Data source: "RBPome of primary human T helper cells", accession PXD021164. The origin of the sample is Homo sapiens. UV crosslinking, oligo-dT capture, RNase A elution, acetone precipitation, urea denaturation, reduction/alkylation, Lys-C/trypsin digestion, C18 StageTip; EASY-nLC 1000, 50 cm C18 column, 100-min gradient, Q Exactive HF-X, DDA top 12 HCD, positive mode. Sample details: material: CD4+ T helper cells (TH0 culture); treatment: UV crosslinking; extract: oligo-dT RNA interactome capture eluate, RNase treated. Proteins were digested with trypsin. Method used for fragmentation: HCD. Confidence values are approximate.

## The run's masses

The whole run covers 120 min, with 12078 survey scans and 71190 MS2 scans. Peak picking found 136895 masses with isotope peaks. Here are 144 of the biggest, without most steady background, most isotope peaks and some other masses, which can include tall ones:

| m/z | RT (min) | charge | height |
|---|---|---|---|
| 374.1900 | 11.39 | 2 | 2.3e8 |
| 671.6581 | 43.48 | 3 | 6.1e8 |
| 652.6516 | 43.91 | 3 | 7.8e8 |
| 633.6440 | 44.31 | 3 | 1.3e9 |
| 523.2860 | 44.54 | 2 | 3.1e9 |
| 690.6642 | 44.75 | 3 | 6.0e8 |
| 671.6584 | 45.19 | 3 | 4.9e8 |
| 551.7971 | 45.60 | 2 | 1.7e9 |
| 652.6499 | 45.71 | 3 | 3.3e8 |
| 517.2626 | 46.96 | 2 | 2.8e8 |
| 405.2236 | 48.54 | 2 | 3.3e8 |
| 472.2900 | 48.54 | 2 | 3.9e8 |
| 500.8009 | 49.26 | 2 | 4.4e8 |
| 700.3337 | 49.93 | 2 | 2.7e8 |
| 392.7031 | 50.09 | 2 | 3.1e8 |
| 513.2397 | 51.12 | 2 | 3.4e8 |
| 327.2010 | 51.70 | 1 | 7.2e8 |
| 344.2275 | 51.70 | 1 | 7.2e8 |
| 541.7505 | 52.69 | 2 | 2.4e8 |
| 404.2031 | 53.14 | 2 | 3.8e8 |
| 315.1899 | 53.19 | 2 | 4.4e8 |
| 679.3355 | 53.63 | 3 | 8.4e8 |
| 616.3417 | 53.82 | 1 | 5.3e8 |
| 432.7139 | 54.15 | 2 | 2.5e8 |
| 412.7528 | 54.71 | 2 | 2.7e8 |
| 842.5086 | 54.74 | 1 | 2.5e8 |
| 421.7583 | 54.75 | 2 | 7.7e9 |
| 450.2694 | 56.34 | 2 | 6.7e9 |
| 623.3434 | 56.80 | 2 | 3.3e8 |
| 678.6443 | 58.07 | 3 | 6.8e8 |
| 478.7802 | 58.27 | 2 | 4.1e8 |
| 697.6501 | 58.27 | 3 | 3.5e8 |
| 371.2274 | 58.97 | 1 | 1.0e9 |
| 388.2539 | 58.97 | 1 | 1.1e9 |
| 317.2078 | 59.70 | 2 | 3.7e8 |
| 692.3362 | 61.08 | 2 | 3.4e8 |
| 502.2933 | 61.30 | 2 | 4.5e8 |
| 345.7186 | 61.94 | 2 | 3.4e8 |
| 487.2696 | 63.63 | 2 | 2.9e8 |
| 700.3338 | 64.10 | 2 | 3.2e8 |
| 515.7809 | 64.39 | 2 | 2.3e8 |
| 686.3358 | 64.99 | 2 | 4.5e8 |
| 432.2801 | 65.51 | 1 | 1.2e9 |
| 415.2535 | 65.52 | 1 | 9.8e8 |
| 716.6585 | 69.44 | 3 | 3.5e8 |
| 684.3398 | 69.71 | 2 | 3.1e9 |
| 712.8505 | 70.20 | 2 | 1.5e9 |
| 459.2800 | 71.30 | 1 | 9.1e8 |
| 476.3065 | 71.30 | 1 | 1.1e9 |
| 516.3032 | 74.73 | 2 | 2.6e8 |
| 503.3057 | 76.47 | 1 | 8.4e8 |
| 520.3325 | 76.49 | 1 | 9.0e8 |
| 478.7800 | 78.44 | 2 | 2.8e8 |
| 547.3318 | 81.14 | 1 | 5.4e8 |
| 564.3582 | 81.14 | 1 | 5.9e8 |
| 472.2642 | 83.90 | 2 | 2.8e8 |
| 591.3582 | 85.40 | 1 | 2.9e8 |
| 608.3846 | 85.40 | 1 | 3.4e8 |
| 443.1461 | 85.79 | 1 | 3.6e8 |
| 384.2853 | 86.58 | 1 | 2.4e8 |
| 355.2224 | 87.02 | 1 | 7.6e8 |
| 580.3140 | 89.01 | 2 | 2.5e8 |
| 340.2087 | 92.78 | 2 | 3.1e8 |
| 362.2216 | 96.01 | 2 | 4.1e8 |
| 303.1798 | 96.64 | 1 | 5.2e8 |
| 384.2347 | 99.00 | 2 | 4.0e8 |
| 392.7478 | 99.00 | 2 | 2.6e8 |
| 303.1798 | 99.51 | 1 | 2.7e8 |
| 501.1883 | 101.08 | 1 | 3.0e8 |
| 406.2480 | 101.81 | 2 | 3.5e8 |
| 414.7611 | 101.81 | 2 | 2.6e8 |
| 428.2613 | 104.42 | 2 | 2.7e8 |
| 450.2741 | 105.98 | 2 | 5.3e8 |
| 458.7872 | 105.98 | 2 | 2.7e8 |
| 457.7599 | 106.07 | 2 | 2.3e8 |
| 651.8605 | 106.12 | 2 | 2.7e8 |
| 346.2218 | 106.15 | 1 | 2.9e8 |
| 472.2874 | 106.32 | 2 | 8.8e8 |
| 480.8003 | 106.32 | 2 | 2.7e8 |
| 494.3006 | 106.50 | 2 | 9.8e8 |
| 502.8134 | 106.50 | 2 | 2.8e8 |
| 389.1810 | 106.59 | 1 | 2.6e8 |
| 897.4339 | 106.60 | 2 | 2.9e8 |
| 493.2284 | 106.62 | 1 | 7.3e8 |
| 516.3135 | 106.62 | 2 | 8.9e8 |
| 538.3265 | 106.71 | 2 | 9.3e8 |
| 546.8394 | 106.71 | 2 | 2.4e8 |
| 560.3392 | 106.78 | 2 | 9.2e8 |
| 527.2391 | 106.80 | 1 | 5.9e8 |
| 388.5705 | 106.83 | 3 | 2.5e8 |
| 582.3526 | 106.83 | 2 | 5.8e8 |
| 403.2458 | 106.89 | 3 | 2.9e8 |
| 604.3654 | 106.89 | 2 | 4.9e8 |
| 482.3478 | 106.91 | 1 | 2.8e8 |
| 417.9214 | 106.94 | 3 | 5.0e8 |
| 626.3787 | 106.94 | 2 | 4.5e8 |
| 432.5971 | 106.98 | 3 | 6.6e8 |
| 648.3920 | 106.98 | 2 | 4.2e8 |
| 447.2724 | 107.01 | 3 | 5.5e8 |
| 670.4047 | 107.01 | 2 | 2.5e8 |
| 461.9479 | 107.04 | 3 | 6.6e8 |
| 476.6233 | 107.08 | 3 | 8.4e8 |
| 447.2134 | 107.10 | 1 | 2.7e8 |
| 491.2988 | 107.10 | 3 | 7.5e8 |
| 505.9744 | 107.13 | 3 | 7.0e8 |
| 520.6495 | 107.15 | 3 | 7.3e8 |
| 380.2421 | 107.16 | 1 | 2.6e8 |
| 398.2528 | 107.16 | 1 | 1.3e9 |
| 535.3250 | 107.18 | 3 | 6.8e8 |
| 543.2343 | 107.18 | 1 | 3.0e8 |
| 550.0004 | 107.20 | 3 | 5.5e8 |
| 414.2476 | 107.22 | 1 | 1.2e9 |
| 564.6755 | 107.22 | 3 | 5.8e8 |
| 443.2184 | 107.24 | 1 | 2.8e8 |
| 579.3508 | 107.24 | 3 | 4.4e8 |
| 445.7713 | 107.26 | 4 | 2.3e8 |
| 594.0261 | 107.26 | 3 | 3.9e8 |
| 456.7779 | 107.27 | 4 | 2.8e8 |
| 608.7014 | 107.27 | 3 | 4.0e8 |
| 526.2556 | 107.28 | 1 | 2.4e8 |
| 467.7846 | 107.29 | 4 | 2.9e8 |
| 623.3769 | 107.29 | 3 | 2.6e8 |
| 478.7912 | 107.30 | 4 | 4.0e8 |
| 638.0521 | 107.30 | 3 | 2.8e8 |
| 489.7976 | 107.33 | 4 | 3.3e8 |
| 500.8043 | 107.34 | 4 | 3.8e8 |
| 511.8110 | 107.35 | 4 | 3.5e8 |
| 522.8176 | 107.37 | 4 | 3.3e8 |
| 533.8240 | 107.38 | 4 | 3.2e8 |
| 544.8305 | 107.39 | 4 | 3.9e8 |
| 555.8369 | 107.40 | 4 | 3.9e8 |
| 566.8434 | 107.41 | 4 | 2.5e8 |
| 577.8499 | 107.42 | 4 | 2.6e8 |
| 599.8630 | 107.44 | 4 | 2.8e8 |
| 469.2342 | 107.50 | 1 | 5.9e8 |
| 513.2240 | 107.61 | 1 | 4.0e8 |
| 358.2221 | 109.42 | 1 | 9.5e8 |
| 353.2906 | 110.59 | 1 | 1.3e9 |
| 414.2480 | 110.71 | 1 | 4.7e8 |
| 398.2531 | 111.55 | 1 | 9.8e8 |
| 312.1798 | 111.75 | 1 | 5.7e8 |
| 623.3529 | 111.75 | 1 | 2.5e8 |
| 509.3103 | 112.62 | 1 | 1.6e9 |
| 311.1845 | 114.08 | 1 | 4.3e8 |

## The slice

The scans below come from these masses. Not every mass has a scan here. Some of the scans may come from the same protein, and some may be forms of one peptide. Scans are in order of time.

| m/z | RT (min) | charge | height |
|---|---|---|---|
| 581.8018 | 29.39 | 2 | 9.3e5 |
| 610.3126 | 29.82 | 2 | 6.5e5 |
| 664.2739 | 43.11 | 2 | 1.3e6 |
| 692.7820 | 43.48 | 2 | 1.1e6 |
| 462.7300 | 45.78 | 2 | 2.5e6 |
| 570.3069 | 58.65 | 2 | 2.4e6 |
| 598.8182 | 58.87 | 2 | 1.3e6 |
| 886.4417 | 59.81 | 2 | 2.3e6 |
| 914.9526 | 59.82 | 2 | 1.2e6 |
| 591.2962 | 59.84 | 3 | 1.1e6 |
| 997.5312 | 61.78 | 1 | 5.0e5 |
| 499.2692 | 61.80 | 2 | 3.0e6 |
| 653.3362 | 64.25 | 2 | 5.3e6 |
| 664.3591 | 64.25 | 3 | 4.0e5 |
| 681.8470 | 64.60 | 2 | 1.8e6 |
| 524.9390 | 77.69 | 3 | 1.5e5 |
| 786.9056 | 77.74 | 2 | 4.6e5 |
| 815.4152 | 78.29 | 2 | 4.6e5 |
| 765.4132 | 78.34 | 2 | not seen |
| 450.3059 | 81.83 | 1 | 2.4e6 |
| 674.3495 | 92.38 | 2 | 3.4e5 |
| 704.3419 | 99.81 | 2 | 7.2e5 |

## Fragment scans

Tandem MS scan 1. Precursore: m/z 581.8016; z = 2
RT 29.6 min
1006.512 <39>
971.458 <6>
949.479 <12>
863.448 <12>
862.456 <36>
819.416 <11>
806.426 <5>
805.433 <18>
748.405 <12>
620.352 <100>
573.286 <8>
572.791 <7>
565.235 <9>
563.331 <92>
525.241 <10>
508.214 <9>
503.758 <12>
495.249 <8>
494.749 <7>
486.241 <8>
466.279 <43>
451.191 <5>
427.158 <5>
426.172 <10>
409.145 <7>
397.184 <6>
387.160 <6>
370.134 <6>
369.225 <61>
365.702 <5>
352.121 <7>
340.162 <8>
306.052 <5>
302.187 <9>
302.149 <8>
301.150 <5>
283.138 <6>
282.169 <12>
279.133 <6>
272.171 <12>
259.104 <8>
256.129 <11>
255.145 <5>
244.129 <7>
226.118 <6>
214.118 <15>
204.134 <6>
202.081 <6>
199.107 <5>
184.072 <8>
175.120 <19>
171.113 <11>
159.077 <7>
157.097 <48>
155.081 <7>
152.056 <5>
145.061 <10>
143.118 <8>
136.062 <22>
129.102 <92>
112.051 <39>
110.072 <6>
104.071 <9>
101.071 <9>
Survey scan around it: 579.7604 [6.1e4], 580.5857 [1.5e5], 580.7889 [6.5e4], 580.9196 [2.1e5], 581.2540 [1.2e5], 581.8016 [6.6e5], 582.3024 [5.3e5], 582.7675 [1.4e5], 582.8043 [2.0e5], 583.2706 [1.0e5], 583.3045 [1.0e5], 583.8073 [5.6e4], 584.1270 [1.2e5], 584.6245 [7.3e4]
Proposed peptide: GVGSGGQGPPPPR (0.99)
From: Protein PRRC2A (PRRC2A, P48634)
Fragment ions:
* 101.071 = Q immonium
* 129.102 = a2
* 145.061 = internal GS
* 155.081 = internal GP
* 157.097 = b2
* 175.120 = y1
* 184.072 = internal GSG-H2O
* 202.081 = internal GSG
* 214.118 = b3
* 226.118 = internal VGS-H2O
* 244.129 = internal VGS
* 255.145 = y2-NH3
* 259.104 = internal GSGG
* 272.171 = y2
* 283.138 = b4-H2O
* 301.150 = b4
* 340.162 = b5-H2O
* 369.225 = y3
* 397.184 = b6-H2O
* 466.279 = y4
* 494.749 = y11-H2O++
* 495.249 = y11-NH3++
* 503.758 = y11++
* 525.241 = b7-H2O
* 563.331 = y5
* 572.791 = precursor-H2O++
* 573.286 = precursor-NH3++
* 620.352 = y6
* 748.405 = y7
* 805.433 = y8
* 862.456 = y9
* 949.479 = y10
* 971.458 = b12-NH3
* 1006.512 = y11

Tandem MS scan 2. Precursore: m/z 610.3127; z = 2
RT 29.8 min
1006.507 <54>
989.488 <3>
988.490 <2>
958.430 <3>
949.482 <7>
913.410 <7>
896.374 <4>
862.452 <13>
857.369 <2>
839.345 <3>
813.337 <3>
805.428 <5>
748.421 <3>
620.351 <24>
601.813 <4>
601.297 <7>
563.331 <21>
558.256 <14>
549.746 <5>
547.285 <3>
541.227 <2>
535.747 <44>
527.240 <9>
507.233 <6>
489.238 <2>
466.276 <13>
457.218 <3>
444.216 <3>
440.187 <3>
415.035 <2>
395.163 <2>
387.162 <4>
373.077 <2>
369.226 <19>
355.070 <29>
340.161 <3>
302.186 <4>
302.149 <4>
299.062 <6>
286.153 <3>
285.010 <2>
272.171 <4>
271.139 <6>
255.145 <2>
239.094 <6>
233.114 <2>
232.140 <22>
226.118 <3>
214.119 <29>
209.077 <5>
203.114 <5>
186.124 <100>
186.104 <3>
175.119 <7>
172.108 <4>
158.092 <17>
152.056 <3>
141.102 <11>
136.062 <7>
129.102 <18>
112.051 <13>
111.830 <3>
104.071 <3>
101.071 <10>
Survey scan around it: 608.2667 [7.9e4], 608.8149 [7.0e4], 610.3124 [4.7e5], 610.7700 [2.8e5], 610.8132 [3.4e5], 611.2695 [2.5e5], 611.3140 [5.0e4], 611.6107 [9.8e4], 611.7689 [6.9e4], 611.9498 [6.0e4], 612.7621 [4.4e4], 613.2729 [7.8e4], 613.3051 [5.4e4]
Against scan 1, the neutral mass is about 57.02 Da heavier. Shared peaks include that scan's y3, y4, y5, y6, y8, y9, y10 and y11. Shifted by that mass: scan 1's b2 to 214.119, b3 to 271.139.
Proposed peptide: [+57.0215]-GVGSGGQGPPPPR (0.65)
From: Protein PRRC2A (PRRC2A, P48634), if the peptide is right
Fragment ions:
* 101.071 = Q immonium
* 158.092 = y1-NH3
* 175.119 = y1
* 186.124 = a2
* 214.119 = b2
* 255.145 = y2-NH3
* 271.139 = b3
* 272.171 = y2
* 340.161 = b4-H2O
* 369.226 = y3
* 466.276 = y4
* 563.331 = y5
* 620.351 = y6
* 805.428 = y8
* 862.452 = y9
* 949.482 = y10
* 988.490 = y11-H2O
* 1006.507 = y11

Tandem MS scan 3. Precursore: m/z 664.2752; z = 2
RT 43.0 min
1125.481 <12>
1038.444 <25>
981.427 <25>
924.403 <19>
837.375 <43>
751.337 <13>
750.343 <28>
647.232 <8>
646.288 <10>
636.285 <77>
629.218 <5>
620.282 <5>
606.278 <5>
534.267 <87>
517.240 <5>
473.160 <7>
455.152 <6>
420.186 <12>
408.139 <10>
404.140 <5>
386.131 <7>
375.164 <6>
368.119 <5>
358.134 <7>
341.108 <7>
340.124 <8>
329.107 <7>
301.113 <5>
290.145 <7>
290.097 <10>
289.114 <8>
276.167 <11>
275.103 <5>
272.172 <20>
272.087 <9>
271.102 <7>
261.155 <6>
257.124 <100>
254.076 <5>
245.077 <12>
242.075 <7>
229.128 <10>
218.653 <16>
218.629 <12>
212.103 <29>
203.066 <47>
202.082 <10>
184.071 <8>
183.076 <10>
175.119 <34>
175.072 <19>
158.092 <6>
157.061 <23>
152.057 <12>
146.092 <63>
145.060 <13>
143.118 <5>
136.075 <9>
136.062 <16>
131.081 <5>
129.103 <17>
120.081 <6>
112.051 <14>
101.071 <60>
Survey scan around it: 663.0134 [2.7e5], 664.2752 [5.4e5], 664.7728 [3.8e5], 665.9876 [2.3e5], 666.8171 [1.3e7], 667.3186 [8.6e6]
Proposed peptide: SDSGGSSSEPFDR (0.99)
From: Protein PRRC2A (PRRC2A, P48634)
Fragment ions:
* 120.081 = F immonium
* 158.092 = y1-NH3
* 175.072 = a2
* 175.119 = y1
* 184.071 = internal SGG-H2O
* 202.082 = internal SGG
* 203.066 = b2
* 272.087 = b3-H2O
* 289.114 = internal SGGS
* 290.097 = b3
* 290.145 = y2
* 329.107 = b4-H2O
* 386.131 = b5-H2O
* 404.140 = b5
* 420.186 = y3-NH3
* 473.160 = b6-H2O
* 517.240 = y4-NH3
* 534.267 = y4
* 646.288 = y5-NH3
* 647.232 = b8-H2O
* 750.343 = y6
* 837.375 = y7
* 924.403 = y8
* 981.427 = y9
* 1038.444 = y10
* 1125.481 = y11

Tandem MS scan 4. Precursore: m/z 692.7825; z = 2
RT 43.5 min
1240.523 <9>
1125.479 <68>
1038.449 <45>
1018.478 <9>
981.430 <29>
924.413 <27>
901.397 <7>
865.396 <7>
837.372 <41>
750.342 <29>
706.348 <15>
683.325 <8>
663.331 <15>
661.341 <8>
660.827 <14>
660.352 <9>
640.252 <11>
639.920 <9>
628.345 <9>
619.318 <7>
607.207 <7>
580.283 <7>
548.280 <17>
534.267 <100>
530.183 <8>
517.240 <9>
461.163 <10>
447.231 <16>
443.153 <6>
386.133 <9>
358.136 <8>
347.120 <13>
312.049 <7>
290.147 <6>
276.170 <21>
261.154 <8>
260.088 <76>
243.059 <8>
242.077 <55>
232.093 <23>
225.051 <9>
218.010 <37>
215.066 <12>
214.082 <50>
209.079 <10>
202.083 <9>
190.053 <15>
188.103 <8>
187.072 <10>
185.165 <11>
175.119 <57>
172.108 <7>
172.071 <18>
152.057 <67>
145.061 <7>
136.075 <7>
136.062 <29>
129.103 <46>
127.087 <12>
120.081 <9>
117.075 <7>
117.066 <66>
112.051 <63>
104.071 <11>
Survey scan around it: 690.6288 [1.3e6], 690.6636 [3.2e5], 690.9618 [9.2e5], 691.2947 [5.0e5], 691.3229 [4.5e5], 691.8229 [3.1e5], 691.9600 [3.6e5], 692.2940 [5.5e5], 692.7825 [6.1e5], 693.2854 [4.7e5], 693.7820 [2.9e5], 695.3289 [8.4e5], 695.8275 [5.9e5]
Compared with scan 3, the neutral mass is about 57.01 Da heavier. Shared peaks include that scan's y2, y4, y6, y7, y8, y9, y10 and y11. Moved by the same mass: that scan's b2 to 260.088, b3 to 347.120, b5 to 461.163.
Proposed peptide: [+57.0215]-SDSGGSSSEPFDR (0.70) / SD[+57.0215]SGGSSSEPFDR (0.15)
The fragments leave the site open.
From: Protein PRRC2A (PRRC2A, P48634)
Fragment ions (top candidate):
* 117.066 = a1
* 120.081 = F immonium
* 145.061 = b1
* 175.119 = y1
* 202.083 = internal SGG
* 232.093 = a2
* 242.077 = b2-H2O
* 260.088 = b2
* 290.147 = y2
* 347.120 = b3
* 386.133 = b4-H2O
* 443.153 = b5-H2O
* 461.163 = b5
* 517.240 = y4-NH3
* 530.183 = b6-H2O
* 534.267 = y4
* 750.342 = y6
* 837.372 = y7
* 924.413 = y8
* 981.430 = y9
* 1038.449 = y10
* 1125.479 = y11

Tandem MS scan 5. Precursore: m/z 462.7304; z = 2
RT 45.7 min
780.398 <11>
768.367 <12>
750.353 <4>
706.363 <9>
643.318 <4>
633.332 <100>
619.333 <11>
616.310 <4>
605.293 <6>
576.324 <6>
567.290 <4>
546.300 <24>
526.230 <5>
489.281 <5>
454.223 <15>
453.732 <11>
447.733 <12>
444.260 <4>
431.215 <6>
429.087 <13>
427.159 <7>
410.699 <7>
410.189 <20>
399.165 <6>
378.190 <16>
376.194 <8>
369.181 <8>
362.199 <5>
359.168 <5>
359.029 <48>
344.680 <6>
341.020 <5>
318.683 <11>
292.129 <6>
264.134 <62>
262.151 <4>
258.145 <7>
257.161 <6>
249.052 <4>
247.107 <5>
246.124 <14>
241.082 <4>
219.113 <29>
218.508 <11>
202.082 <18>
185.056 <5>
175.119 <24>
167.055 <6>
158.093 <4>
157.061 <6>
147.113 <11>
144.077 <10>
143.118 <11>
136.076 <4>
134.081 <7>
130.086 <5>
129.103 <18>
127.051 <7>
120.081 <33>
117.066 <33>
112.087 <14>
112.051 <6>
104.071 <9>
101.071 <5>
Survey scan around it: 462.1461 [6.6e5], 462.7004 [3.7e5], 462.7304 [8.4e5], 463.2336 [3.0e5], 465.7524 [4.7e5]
Proposed peptide: [+57.0215]-SFSGLNSR (0.80)
From: Protein PRRC2A (PRRC2A, P48634), if the peptide is right
Fragment ions:
* 112.087 = R-NH3 immonium
* 117.066 = a1
* 120.081 = F immonium
* 158.093 = y1-NH3
* 175.119 = y1
* 202.082 = internal NS
* 258.145 = internal SGL
* 262.151 = y2
* 264.134 = a2
* 292.129 = b2
* 359.168 = y3-NH3
* 376.194 = y3
* 489.281 = y4
* 546.300 = y5
* 616.310 = y6-NH3
* 633.332 = y6
* 780.398 = y7

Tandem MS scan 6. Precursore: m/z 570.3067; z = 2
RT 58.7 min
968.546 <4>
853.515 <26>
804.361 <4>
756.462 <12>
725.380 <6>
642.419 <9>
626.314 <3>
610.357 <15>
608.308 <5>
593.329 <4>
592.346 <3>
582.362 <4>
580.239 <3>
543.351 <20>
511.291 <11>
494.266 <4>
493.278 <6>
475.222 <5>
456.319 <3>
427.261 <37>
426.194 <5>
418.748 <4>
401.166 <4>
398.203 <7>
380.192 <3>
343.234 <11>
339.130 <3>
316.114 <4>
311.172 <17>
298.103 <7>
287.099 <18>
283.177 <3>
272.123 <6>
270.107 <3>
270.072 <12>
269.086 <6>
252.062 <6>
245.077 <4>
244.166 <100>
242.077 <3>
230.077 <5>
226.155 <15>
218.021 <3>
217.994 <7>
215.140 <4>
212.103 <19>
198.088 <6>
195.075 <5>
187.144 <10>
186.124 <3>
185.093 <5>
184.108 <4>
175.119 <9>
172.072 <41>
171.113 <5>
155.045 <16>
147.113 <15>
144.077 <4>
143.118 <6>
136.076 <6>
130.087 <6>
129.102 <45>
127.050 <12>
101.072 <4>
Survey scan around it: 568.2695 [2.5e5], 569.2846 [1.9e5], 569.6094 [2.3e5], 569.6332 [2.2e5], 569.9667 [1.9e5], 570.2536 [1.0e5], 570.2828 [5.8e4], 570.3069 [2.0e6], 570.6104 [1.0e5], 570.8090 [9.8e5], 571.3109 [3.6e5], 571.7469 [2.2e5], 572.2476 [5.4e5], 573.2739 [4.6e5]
Proposed peptide: GNDPNVSLVPK (0.99)
From: Protein PRRC2A (PRRC2A, P48634)
Fragment ions:
* 129.102 = y1-H2O
* 130.087 = y1-NH3
* 144.077 = a2
* 147.113 = y1
* 155.045 = b2-NH3
* 172.072 = b2
* 184.108 = internal PN-CO
* 212.103 = internal PN
* 226.155 = y2-H2O
* 230.077 = internal ND
* 244.166 = y2
* 269.086 = b3-H2O
* 270.072 = b3-NH3
* 287.099 = b3
* 311.172 = internal PNV
* 343.234 = y3
* 398.203 = internal PNVS
* 418.748 = y8-NH3++
* 427.261 = y8++
* 456.319 = y4
* 511.291 = internal PNVSL
* 543.351 = y5
* 580.239 = b6-NH3
* 610.357 = internal PNVSLV
* 642.419 = y6
* 756.462 = y7
* 853.515 = y8
* 968.546 = y9

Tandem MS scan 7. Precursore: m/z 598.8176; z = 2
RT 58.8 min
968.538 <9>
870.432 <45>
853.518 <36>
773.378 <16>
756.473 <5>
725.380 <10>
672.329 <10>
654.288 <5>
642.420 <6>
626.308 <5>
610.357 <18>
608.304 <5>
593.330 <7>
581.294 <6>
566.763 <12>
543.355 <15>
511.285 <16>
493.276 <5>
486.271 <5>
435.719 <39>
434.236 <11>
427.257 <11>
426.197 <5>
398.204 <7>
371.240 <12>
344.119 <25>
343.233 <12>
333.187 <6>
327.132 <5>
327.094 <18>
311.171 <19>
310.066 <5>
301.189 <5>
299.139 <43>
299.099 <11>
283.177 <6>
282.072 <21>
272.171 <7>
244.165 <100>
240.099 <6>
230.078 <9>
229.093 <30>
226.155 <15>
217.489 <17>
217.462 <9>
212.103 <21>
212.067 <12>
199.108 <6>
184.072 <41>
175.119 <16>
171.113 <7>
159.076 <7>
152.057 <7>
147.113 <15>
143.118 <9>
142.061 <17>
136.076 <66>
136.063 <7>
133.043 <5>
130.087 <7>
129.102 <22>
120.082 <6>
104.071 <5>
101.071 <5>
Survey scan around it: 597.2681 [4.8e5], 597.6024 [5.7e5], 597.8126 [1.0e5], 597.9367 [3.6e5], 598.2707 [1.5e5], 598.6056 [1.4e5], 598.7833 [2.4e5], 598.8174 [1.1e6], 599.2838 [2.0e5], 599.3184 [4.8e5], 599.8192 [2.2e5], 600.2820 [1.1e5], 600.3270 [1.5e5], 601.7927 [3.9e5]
Proposed peptide: [+57.0215]-GNDPNVSLVPK (0.45)
From: Protein PRRC2A (PRRC2A, P48634), if the peptide is right
Fragment ions:
* 129.102 = y1-H2O
* 130.087 = y1-NH3
* 147.113 = y1
* 212.067 = b2-NH3
* 226.155 = y2-H2O
* 229.093 = b2
* 244.165 = y2
* 311.171 = internal PNV
* 327.094 = b3-NH3
* 327.132 = internal NDP
* 343.233 = y3
* 344.119 = b3
* 398.204 = internal PNVS
* 426.197 = internal DPNV
* 427.257 = y8++
* 511.285 = internal PNVSL
* 543.355 = y5
* 610.357 = internal PNVSLV
* 642.420 = y6
* 654.288 = b6
* 756.473 = y7
* 853.518 = y8
* 968.538 = y9

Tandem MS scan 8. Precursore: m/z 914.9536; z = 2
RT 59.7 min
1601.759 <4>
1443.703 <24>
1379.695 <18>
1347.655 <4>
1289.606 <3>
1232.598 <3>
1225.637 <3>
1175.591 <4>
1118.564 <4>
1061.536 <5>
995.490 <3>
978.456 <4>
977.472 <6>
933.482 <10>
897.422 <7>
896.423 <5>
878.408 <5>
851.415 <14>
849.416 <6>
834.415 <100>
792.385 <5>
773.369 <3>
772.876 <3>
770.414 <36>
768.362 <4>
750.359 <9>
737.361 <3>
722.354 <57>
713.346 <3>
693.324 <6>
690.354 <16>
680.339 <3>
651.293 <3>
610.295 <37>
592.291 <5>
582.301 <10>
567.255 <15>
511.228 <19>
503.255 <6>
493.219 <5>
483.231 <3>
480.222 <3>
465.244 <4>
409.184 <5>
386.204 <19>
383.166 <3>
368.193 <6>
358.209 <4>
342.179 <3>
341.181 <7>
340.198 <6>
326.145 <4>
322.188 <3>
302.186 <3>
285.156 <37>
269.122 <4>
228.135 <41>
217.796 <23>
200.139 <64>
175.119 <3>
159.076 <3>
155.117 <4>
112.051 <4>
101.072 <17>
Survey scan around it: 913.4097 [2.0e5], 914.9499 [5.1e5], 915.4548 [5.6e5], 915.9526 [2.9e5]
Proposed peptide: [+57.0215]-AVGTPGGGGGGAVPGISAM[+15.9949]SR (0.70)
From: Protein PRRC2A (PRRC2A, P48634), if the peptide is right
Fragment ions:
* 101.072 = a1
* 159.076 = internal GT
* 175.119 = y1
* 200.139 = a2
* 228.135 = b2
* 269.122 = internal PGGG
* 285.156 = b3
* 326.145 = internal PGGGG
* 358.209 = a4
* 368.193 = b4-H2O
* 383.166 = internal PGGGGG
* 386.204 = b4
* 409.184 = y3
* 465.244 = b5-H2O
* 480.222 = y4
* 503.255 = y5-CH4SO
* 567.255 = y5
* 680.339 = y6
* 690.354 = y17-CH4SO++
* 693.324 = b9-H2O
* 713.346 = y17-H2O++
* 722.354 = y17++
* 737.361 = y7
* 750.359 = b10-H2O
* 768.362 = b10
* 770.414 = y8-CH4SO
* 772.876 = y18++
* 792.385 = y19-H2O++
* 834.415 = y8
* 878.408 = b12-H2O
* 896.423 = b12
* 933.482 = y9
* 977.472 = b13-H2O
* 995.490 = b13
* 1061.536 = y11
* 1118.564 = y12
* 1175.591 = y13
* 1232.598 = y14
* 1379.695 = y17-CH4SO
* 1443.703 = y17
* 1601.759 = y19

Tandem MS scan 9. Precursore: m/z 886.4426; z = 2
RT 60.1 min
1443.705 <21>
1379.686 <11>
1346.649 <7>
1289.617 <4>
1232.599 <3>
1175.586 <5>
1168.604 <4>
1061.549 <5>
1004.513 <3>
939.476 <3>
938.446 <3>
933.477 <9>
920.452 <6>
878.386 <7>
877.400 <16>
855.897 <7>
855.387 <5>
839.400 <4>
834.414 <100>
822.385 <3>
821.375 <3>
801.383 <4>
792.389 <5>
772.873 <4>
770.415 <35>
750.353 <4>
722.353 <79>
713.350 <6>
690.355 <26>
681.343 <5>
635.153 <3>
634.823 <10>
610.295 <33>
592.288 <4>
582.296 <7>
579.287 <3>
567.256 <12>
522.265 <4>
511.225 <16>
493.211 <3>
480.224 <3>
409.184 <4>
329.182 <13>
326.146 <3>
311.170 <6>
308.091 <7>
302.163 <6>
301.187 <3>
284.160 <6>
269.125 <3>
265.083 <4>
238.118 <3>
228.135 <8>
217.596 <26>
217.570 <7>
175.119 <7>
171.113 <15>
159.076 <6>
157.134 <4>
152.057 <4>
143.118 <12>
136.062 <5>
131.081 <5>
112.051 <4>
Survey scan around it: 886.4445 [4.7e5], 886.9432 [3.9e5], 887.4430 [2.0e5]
Proposed peptide: AVGTPGGGGGGAVPGISAM[+15.9949]SR (0.99)
From: Protein PRRC2A (PRRC2A, P48634)
Fragment ions:
* 131.081 = internal GT-CO
* 143.118 = a2
* 159.076 = internal GT
* 171.113 = b2
* 175.119 = y1
* 228.135 = b3
* 269.125 = internal PGGG
* 301.187 = a4
* 311.170 = b4-H2O
* 326.146 = internal PGGGG
* 329.182 = b4
* 409.184 = y3
* 480.224 = y4
* 522.265 = b7-H2O
* 567.256 = y5
* 579.287 = b8-H2O
* 690.355 = y17-CH4SO++
* 713.350 = y17-H2O++
* 722.353 = y17++
* 750.353 = b11-H2O
* 770.415 = y8-CH4SO
* 772.873 = y18++
* 792.389 = y19-H2O++
* 801.383 = y19++
* 821.375 = b12-H2O
* 834.414 = y8
* 839.400 = b12
* 920.452 = b13-H2O
* 933.477 = y9
* 1004.513 = y10
* 1061.549 = y11
* 1168.604 = y14-CH4SO
* 1175.586 = y13
* 1232.599 = y14
* 1289.617 = y15
* 1346.649 = y16
* 1443.705 = y17

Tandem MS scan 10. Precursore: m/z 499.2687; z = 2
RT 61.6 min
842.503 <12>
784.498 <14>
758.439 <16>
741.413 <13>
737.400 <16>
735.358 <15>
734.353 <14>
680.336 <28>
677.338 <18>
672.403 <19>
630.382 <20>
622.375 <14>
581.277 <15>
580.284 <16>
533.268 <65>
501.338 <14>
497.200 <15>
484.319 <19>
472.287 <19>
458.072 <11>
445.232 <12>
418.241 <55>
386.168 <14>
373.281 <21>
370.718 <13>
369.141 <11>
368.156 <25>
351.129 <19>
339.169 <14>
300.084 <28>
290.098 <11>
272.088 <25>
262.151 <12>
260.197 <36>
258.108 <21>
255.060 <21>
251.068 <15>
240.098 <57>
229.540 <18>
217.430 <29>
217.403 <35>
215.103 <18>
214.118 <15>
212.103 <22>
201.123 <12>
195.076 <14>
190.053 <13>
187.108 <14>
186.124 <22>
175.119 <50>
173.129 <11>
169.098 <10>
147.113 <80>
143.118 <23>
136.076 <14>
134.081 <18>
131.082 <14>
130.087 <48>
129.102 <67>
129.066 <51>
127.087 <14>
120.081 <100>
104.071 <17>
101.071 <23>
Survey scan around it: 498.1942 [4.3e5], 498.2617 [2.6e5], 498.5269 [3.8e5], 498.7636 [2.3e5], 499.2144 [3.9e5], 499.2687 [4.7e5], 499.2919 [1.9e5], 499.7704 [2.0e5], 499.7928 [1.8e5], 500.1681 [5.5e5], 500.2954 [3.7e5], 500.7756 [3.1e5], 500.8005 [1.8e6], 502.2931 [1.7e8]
Proposed peptide: [-17.0265]-QQQEQLLK (0.99)
From: Protein PRRC2A (PRRC2A, P48634)
Fragment ions:
* 101.071 = Q immonium
* 129.102 = y1-H2O
* 130.087 = y1-NH3
* 147.113 = y1
* 212.103 = a2
* 240.098 = b2
* 260.197 = y2
* 351.129 = b3-NH3
* 368.156 = b3
* 370.718 = y6-H2O++
* 373.281 = y3
* 386.168 = internal QQE
* 497.200 = b4
* 501.338 = y4
* 630.382 = y5
* 741.413 = y6-NH3
* 758.439 = y6

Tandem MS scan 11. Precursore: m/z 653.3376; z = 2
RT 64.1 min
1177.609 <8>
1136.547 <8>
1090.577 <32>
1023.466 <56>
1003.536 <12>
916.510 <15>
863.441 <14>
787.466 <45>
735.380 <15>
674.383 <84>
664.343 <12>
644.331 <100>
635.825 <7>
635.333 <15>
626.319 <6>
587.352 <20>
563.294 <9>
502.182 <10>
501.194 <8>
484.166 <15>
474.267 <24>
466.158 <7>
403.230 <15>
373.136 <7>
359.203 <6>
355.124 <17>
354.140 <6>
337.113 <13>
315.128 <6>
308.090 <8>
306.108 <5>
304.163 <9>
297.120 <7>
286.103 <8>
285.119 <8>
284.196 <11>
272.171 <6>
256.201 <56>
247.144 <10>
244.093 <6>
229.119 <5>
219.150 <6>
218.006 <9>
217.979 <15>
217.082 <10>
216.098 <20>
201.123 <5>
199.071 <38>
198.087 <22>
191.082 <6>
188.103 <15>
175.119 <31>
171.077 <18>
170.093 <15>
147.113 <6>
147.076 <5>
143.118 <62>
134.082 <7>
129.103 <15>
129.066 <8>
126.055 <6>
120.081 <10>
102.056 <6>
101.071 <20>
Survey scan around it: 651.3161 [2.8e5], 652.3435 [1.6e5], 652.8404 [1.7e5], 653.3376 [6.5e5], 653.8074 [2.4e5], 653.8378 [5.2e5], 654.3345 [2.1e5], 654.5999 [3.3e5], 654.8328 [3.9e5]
Proposed peptide: QSSSEISLAVER (0.99)
From: Protein PRRC2A (PRRC2A, P48634)
Fragment ions:
* 101.071 = a1
* 102.056 = E immonium
* 175.119 = y1
* 188.103 = a2
* 198.087 = b2-H2O
* 199.071 = b2-NH3
* 201.123 = internal IS
* 216.098 = b2
* 217.082 = internal SE
* 229.119 = internal VE
* 284.196 = internal LAV
* 285.119 = b3-H2O
* 286.103 = b3-NH3
* 304.163 = y2
* 373.136 = b4-NH3
* 403.230 = y3
* 474.267 = y4
* 501.194 = b5-H2O
* 502.182 = b5-NH3
* 587.352 = y5
* 644.331 = precursor-H2O++
* 674.383 = y6
* 787.466 = y7
* 916.510 = y8
* 1003.536 = y9
* 1090.577 = y10
* 1177.609 = y11

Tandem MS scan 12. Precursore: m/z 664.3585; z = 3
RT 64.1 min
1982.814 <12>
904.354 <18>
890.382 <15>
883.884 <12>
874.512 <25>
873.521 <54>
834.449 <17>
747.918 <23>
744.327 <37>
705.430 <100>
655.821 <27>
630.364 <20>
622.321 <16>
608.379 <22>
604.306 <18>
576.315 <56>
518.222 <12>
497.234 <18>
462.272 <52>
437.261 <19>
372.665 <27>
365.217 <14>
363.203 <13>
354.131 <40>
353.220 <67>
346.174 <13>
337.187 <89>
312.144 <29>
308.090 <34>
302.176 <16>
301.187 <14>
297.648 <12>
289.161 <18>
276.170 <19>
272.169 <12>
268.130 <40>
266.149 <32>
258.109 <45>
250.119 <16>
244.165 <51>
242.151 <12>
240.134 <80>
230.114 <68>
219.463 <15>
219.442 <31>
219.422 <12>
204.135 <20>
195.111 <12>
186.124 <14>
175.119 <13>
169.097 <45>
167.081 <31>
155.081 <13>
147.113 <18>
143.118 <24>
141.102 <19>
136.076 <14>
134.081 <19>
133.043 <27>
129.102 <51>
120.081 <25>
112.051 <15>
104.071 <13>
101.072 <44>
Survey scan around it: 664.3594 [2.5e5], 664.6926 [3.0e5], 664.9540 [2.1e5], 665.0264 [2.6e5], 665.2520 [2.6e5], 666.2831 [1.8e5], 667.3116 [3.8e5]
Proposed peptide: AE[+57.0215]PAAPPAAPSTPAPPPAVPK (0.20) / [+57.0215]-AEPAAPPAAPSTPAPPPAVPK (0.20)
The fragments leave the site open.
From: Protein PRRC2A (PRRC2A, P48634), if the peptide is right
Fragment ions (top candidate):
* 129.102 = y1-H2O
* 147.113 = y1
* 230.114 = a2
* 240.134 = internal PAA
* 244.165 = y2
* 258.109 = b2
* 266.149 = internal APP
* 337.187 = internal PAAP
* 353.220 = y7++
* 363.203 = internal PAPP
* 365.217 = internal PPAV
* 437.261 = y9++
* 462.272 = internal PPPAV
* 497.234 = b5
* 608.379 = y6
* 705.430 = y7
* 747.918 = y16++
* 873.521 = y9

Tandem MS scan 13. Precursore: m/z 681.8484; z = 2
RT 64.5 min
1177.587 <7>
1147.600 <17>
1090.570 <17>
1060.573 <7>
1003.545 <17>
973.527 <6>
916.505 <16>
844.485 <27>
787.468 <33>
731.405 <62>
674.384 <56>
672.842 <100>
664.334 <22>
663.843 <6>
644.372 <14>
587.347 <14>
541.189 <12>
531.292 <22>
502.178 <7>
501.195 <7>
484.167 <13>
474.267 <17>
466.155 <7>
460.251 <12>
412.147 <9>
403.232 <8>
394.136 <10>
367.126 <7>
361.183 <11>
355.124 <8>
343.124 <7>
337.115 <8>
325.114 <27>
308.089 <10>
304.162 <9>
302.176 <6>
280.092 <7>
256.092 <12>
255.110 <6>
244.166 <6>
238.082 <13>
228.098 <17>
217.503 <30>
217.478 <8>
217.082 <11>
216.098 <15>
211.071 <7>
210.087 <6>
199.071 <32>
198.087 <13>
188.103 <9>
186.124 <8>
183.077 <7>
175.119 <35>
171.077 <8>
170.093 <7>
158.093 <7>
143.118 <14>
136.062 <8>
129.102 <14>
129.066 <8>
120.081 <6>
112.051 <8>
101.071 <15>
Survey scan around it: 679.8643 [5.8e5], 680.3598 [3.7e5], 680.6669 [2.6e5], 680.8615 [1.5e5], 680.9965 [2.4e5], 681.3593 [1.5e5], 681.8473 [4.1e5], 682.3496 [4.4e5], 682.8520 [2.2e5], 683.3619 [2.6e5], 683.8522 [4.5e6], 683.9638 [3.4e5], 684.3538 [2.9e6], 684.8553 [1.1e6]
Relative to scan 11, the neutral mass is about 57.02 Da heavier. Shared peaks include scan 11's b2 and y1. Shifted by that mass: scan 11's y2 to 361.183, y3 to 460.251, y4 to 531.292, y5 to 644.372, y6 to 731.405.
Proposed peptide: QSSSEISLAVE[+57.0215]R (0.70)
From: Protein PRRC2A (PRRC2A, P48634), if the peptide is right
Fragment ions:
* 101.071 = a1
* 158.093 = y1-NH3
* 175.119 = y1
* 188.103 = a2
* 198.087 = b2-H2O
* 199.071 = b2-NH3
* 216.098 = b2
* 217.082 = internal SE
* 361.183 = y2
* 460.251 = y3
* 501.195 = b5-H2O
* 502.178 = b5-NH3
* 531.292 = y4
* 644.372 = y5
* 672.842 = precursor-H2O++
* 731.405 = y6
* 844.485 = y7
* 973.527 = y8
* 1060.573 = y9
* 1147.600 = y10

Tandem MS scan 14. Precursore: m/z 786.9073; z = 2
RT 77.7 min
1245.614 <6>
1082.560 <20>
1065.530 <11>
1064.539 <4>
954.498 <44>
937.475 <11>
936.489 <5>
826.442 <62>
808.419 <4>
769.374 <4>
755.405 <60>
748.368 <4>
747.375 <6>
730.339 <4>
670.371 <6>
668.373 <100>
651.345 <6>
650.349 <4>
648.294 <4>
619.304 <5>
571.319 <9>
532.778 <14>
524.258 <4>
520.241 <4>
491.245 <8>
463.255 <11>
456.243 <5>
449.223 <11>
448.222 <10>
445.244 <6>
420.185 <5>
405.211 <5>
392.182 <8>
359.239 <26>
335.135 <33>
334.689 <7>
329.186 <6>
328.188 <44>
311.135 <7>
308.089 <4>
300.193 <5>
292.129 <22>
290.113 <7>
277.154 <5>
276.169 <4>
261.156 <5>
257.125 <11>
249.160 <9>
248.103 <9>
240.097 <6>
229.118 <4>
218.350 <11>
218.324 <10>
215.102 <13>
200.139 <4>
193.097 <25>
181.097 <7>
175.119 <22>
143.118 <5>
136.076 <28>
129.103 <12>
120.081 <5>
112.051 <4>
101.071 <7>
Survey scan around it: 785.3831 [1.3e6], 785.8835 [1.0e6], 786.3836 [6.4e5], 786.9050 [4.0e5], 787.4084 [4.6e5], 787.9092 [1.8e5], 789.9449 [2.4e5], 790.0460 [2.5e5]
Proposed peptide: VDLYQQASPPDALR (0.99)
From: Protein PRRC2A (PRRC2A, P48634)
Fragment ions:
* 101.071 = Q immonium
* 136.076 = Y immonium
* 175.119 = y1
* 215.102 = b2
* 229.118 = internal DL
* 249.160 = internal LY-CO
* 257.125 = internal QQ
* 277.154 = internal LY
* 292.129 = internal YQ
* 300.193 = a3
* 328.188 = b3
* 359.239 = y3
* 392.182 = internal DLY
* 405.211 = y8-NH3++
* 420.185 = internal YQQ
* 463.255 = a4
* 491.245 = b4
* 520.241 = internal DLYQ
* 532.778 = y10-H2O++
* 571.319 = y5
* 619.304 = b5
* 651.345 = y6-NH3
* 668.373 = y6
* 730.339 = b6-NH3
* 747.375 = b6
* 755.405 = y7
* 826.442 = y8
* 936.489 = y9-H2O
* 937.475 = y9-NH3
* 954.498 = y9
* 1064.539 = y10-H2O
* 1065.530 = y10-NH3
* 1082.560 = y10
* 1245.614 = y11

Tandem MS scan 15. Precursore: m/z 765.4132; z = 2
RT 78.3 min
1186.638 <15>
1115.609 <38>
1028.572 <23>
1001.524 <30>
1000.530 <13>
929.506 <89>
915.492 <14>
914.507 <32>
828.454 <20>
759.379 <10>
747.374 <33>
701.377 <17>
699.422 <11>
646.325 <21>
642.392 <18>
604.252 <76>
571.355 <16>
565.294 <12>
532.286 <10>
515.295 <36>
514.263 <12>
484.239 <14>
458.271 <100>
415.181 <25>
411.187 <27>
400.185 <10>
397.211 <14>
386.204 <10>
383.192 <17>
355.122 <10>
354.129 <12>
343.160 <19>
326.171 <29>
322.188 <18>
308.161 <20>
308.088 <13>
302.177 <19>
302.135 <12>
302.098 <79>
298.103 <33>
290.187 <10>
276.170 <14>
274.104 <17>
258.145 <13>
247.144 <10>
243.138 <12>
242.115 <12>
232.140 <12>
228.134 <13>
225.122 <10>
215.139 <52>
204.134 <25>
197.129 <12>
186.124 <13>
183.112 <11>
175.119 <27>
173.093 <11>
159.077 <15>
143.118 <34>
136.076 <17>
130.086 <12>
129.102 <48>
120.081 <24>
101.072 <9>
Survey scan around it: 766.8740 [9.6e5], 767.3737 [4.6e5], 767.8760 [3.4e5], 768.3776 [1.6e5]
Proposed peptide: ELTASVTE[+57.0215]AIPVSR (0.75)
From: Protein PRRC2A (PRRC2A, P48634), if the peptide is right
Fragment ions:
* 175.119 = y1
* 215.139 = a2
* 225.122 = b2-H2O
* 258.145 = internal ASV
* 326.171 = b3-H2O
* 397.211 = b4-H2O
* 458.271 = y4
* 484.239 = b5-H2O
* 571.355 = y5
* 642.392 = y6
* 828.454 = y7
* 929.506 = y8
* 1028.572 = y9
* 1115.609 = y10
* 1186.638 = y11

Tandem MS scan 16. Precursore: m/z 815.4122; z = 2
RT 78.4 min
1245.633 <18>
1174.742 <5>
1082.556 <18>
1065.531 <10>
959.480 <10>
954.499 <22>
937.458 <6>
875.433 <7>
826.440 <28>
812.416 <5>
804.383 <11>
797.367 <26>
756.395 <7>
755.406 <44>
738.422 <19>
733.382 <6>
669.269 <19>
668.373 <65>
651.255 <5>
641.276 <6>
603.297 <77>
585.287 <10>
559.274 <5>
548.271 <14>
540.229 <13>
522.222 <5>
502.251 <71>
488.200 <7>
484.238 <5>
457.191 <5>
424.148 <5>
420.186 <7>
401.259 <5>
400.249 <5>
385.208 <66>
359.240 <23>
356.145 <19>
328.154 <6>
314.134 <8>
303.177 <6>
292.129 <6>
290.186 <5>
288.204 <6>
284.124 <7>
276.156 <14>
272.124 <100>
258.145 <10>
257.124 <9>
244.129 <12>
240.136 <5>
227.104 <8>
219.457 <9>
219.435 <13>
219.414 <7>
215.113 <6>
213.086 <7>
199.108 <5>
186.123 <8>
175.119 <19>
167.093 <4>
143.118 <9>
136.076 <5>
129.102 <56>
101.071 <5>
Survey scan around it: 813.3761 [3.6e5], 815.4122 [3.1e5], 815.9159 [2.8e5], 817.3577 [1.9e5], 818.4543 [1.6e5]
Relative to scan 14, this peptide measures about 57.01 Da heavier. Shared peaks include that scan's y1, y3, y6, y7, y8, y9, y10 and y11. Shifted by that mass: scan 14's b3 to 385.208, b6 to 804.383.
Proposed peptide: [+57.0215]-VDLYQQASPPDALR (0.50) / VD[+57.0215]LYQQASPPDALR (0.20)
The fragments leave the site open.
From: Protein PRRC2A (PRRC2A, P48634), if the peptide is right
Fragment ions (top candidate):
* 101.071 = Q immonium
* 129.102 = a1
* 136.076 = Y immonium
* 175.119 = y1
* 213.086 = internal PD
* 244.129 = a2
* 257.124 = internal QQ
* 272.124 = b2
* 284.124 = internal PDA
* 288.204 = y2
* 292.129 = internal YQ
* 359.240 = y3
* 385.208 = b3
* 420.186 = internal YQQ
* 548.271 = b4
* 668.373 = y6
* 755.406 = y7
* 804.383 = b6
* 826.440 = y8
* 875.433 = b7
* 954.499 = y9
* 1065.531 = y10-NH3
* 1082.556 = y10
* 1245.633 = y11

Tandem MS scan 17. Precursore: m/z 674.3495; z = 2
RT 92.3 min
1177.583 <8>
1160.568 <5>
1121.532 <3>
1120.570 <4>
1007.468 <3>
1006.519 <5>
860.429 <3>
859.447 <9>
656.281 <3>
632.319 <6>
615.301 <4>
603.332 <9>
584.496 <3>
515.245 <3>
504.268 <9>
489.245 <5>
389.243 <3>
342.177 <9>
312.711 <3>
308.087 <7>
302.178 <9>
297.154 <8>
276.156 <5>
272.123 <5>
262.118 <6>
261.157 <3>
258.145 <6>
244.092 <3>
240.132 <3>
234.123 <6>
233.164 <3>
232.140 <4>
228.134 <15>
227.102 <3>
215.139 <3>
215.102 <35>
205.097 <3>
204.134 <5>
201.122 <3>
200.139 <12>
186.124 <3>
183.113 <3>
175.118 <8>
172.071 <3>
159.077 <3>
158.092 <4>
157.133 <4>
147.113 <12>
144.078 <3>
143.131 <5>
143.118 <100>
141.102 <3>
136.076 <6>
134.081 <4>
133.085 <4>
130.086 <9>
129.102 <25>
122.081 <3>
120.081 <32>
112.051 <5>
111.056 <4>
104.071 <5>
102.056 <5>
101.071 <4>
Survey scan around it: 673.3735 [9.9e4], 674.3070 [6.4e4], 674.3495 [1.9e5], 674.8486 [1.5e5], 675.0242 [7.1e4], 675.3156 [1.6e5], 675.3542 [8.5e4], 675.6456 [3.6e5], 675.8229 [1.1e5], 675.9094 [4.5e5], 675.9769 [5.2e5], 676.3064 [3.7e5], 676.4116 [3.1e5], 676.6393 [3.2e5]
Proposed peptide: [+57.0215]-LGNFNLQDIEK (0.85)
From: Terminal uridylyltransferase 7 (TUT7, Q5VYS8)
Fragment ions:
* 101.071 = Q immonium
* 102.056 = E immonium
* 120.081 = F immonium
* 129.102 = y1-H2O
* 130.086 = y1-NH3
* 143.118 = a1
* 144.078 = internal GN-CO
* 147.113 = y1
* 172.071 = internal GN
* 200.139 = a2
* 228.134 = b2
* 234.123 = internal NF-CO
* 244.092 = internal QD
* 258.145 = y2-H2O
* 262.118 = internal NF
* 276.156 = y2
* 342.177 = b3
* 389.243 = y3
* 489.245 = b4
* 504.268 = y4
* 615.301 = y5-NH3
* 632.319 = y5
* 859.447 = y7
* 1006.519 = y8
* 1120.570 = y9
* 1160.568 = y10-NH3
* 1177.583 = y10

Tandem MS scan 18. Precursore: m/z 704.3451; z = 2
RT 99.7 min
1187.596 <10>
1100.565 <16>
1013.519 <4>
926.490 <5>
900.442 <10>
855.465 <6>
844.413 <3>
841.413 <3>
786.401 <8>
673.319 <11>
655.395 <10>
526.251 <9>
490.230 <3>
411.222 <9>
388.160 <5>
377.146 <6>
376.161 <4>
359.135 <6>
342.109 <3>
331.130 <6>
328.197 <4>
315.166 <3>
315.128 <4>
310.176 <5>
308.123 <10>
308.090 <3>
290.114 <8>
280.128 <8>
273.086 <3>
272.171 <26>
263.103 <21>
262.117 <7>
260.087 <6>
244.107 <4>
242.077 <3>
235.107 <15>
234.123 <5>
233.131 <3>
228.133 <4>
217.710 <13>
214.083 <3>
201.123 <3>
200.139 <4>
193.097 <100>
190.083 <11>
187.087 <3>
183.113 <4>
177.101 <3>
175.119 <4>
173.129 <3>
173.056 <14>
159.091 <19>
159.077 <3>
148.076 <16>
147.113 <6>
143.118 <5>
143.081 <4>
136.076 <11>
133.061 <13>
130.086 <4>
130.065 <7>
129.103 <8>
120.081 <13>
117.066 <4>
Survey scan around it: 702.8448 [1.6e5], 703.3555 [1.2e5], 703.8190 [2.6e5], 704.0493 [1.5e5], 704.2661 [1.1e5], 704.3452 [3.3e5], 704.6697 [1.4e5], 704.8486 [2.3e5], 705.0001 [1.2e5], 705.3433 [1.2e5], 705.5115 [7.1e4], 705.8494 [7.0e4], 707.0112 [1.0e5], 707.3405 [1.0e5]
Proposed peptide: [+57.0215]-YSSLNLFDTYK (0.85)
From: Protein PRRC2A (PRRC2A, P48634)
Fragment ions:
* 120.081 = F immonium
* 129.103 = y1-H2O
* 130.086 = y1-NH3
* 136.076 = Y immonium
* 147.113 = y1
* 173.129 = internal SL-CO
* 183.113 = internal SL-H2O
* 193.097 = a1
* 200.139 = internal LN-CO
* 201.123 = internal SL
* 228.133 = internal LN
* 235.107 = internal FD-CO
* 263.103 = internal FD
* 280.128 = a2
* 290.114 = b2-H2O
* 308.123 = b2
* 310.176 = y2
* 315.166 = internal SLN
* 377.146 = b3-H2O
* 411.222 = y3
* 490.230 = b4-H2O
* 526.251 = y4
* 673.319 = y5
* 786.401 = y6
* 900.442 = y7
* 1013.519 = y8
* 1100.565 = y9
* 1187.596 = y10

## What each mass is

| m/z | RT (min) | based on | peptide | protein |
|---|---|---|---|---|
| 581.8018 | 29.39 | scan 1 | GVGSGGQGPPPPR | PRRC2A |
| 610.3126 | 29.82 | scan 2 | [+57.0215]-GVGSGGQGPPPPR (uncertain) | PRRC2A, if the peptide is right |
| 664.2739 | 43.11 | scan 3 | SDSGGSSSEPFDR | PRRC2A |
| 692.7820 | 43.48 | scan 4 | [+57.0215]-SDSGGSSSEPFDR (site uncertain) | PRRC2A |
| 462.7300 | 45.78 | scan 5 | [+57.0215]-SFSGLNSR (uncertain) | PRRC2A, if the peptide is right |
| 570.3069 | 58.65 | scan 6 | GNDPNVSLVPK | PRRC2A |
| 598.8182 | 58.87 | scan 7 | [+57.0215]-GNDPNVSLVPK (only a guess) | PRRC2A, if the peptide is right |
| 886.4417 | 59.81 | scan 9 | AVGTPGGGGGGAVPGISAM[+15.9949]SR | PRRC2A |
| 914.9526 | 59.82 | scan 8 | [+57.0215]-AVGTPGGGGGGAVPGISAM[+15.9949]SR (uncertain) | PRRC2A, if the peptide is right |
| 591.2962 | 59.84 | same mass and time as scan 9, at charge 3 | AVGTPGGGGGGAVPGISAM[+15.9949]SR | PRRC2A |
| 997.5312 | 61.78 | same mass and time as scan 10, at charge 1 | [-17.0265]-QQQEQLLK | PRRC2A |
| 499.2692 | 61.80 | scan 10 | [-17.0265]-QQQEQLLK | PRRC2A |
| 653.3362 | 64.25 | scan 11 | QSSSEISLAVER | PRRC2A |
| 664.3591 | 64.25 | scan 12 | AE[+57.0215]PAAPPAAPSTPAPPPAVPK (only a guess) | PRRC2A, if the peptide is right |
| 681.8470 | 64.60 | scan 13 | QSSSEISLAVE[+57.0215]R (uncertain) | PRRC2A, if the peptide is right |
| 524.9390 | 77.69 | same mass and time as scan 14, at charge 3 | VDLYQQASPPDALR | PRRC2A |
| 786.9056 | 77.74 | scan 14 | VDLYQQASPPDALR | PRRC2A |
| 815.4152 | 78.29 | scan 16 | [+57.0215]-VDLYQQASPPDALR (uncertain) | PRRC2A, if the peptide is right |
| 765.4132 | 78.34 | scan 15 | ELTASVTE[+57.0215]AIPVSR (uncertain) | PRRC2A, if the peptide is right |
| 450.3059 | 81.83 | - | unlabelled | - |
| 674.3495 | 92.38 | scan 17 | [+57.0215]-LGNFNLQDIEK | TUT7 |
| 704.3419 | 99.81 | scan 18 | [+57.0215]-YSSLNLFDTYK | PRRC2A |

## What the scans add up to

- Scans 1, 3, 4, 6, 9, 10, 11, 14 and 18: 8 peptides of Protein PRRC2A (PRRC2A, P48634). These scans cover residues 17-27, 71-81, 455-466, 650-657, 759-771, 905-917, 1350-1370 and 2106-2119 of its 2157 residues. Scans 2, 5, 7, 8, 12, 13, 15 and 16 may belong here too.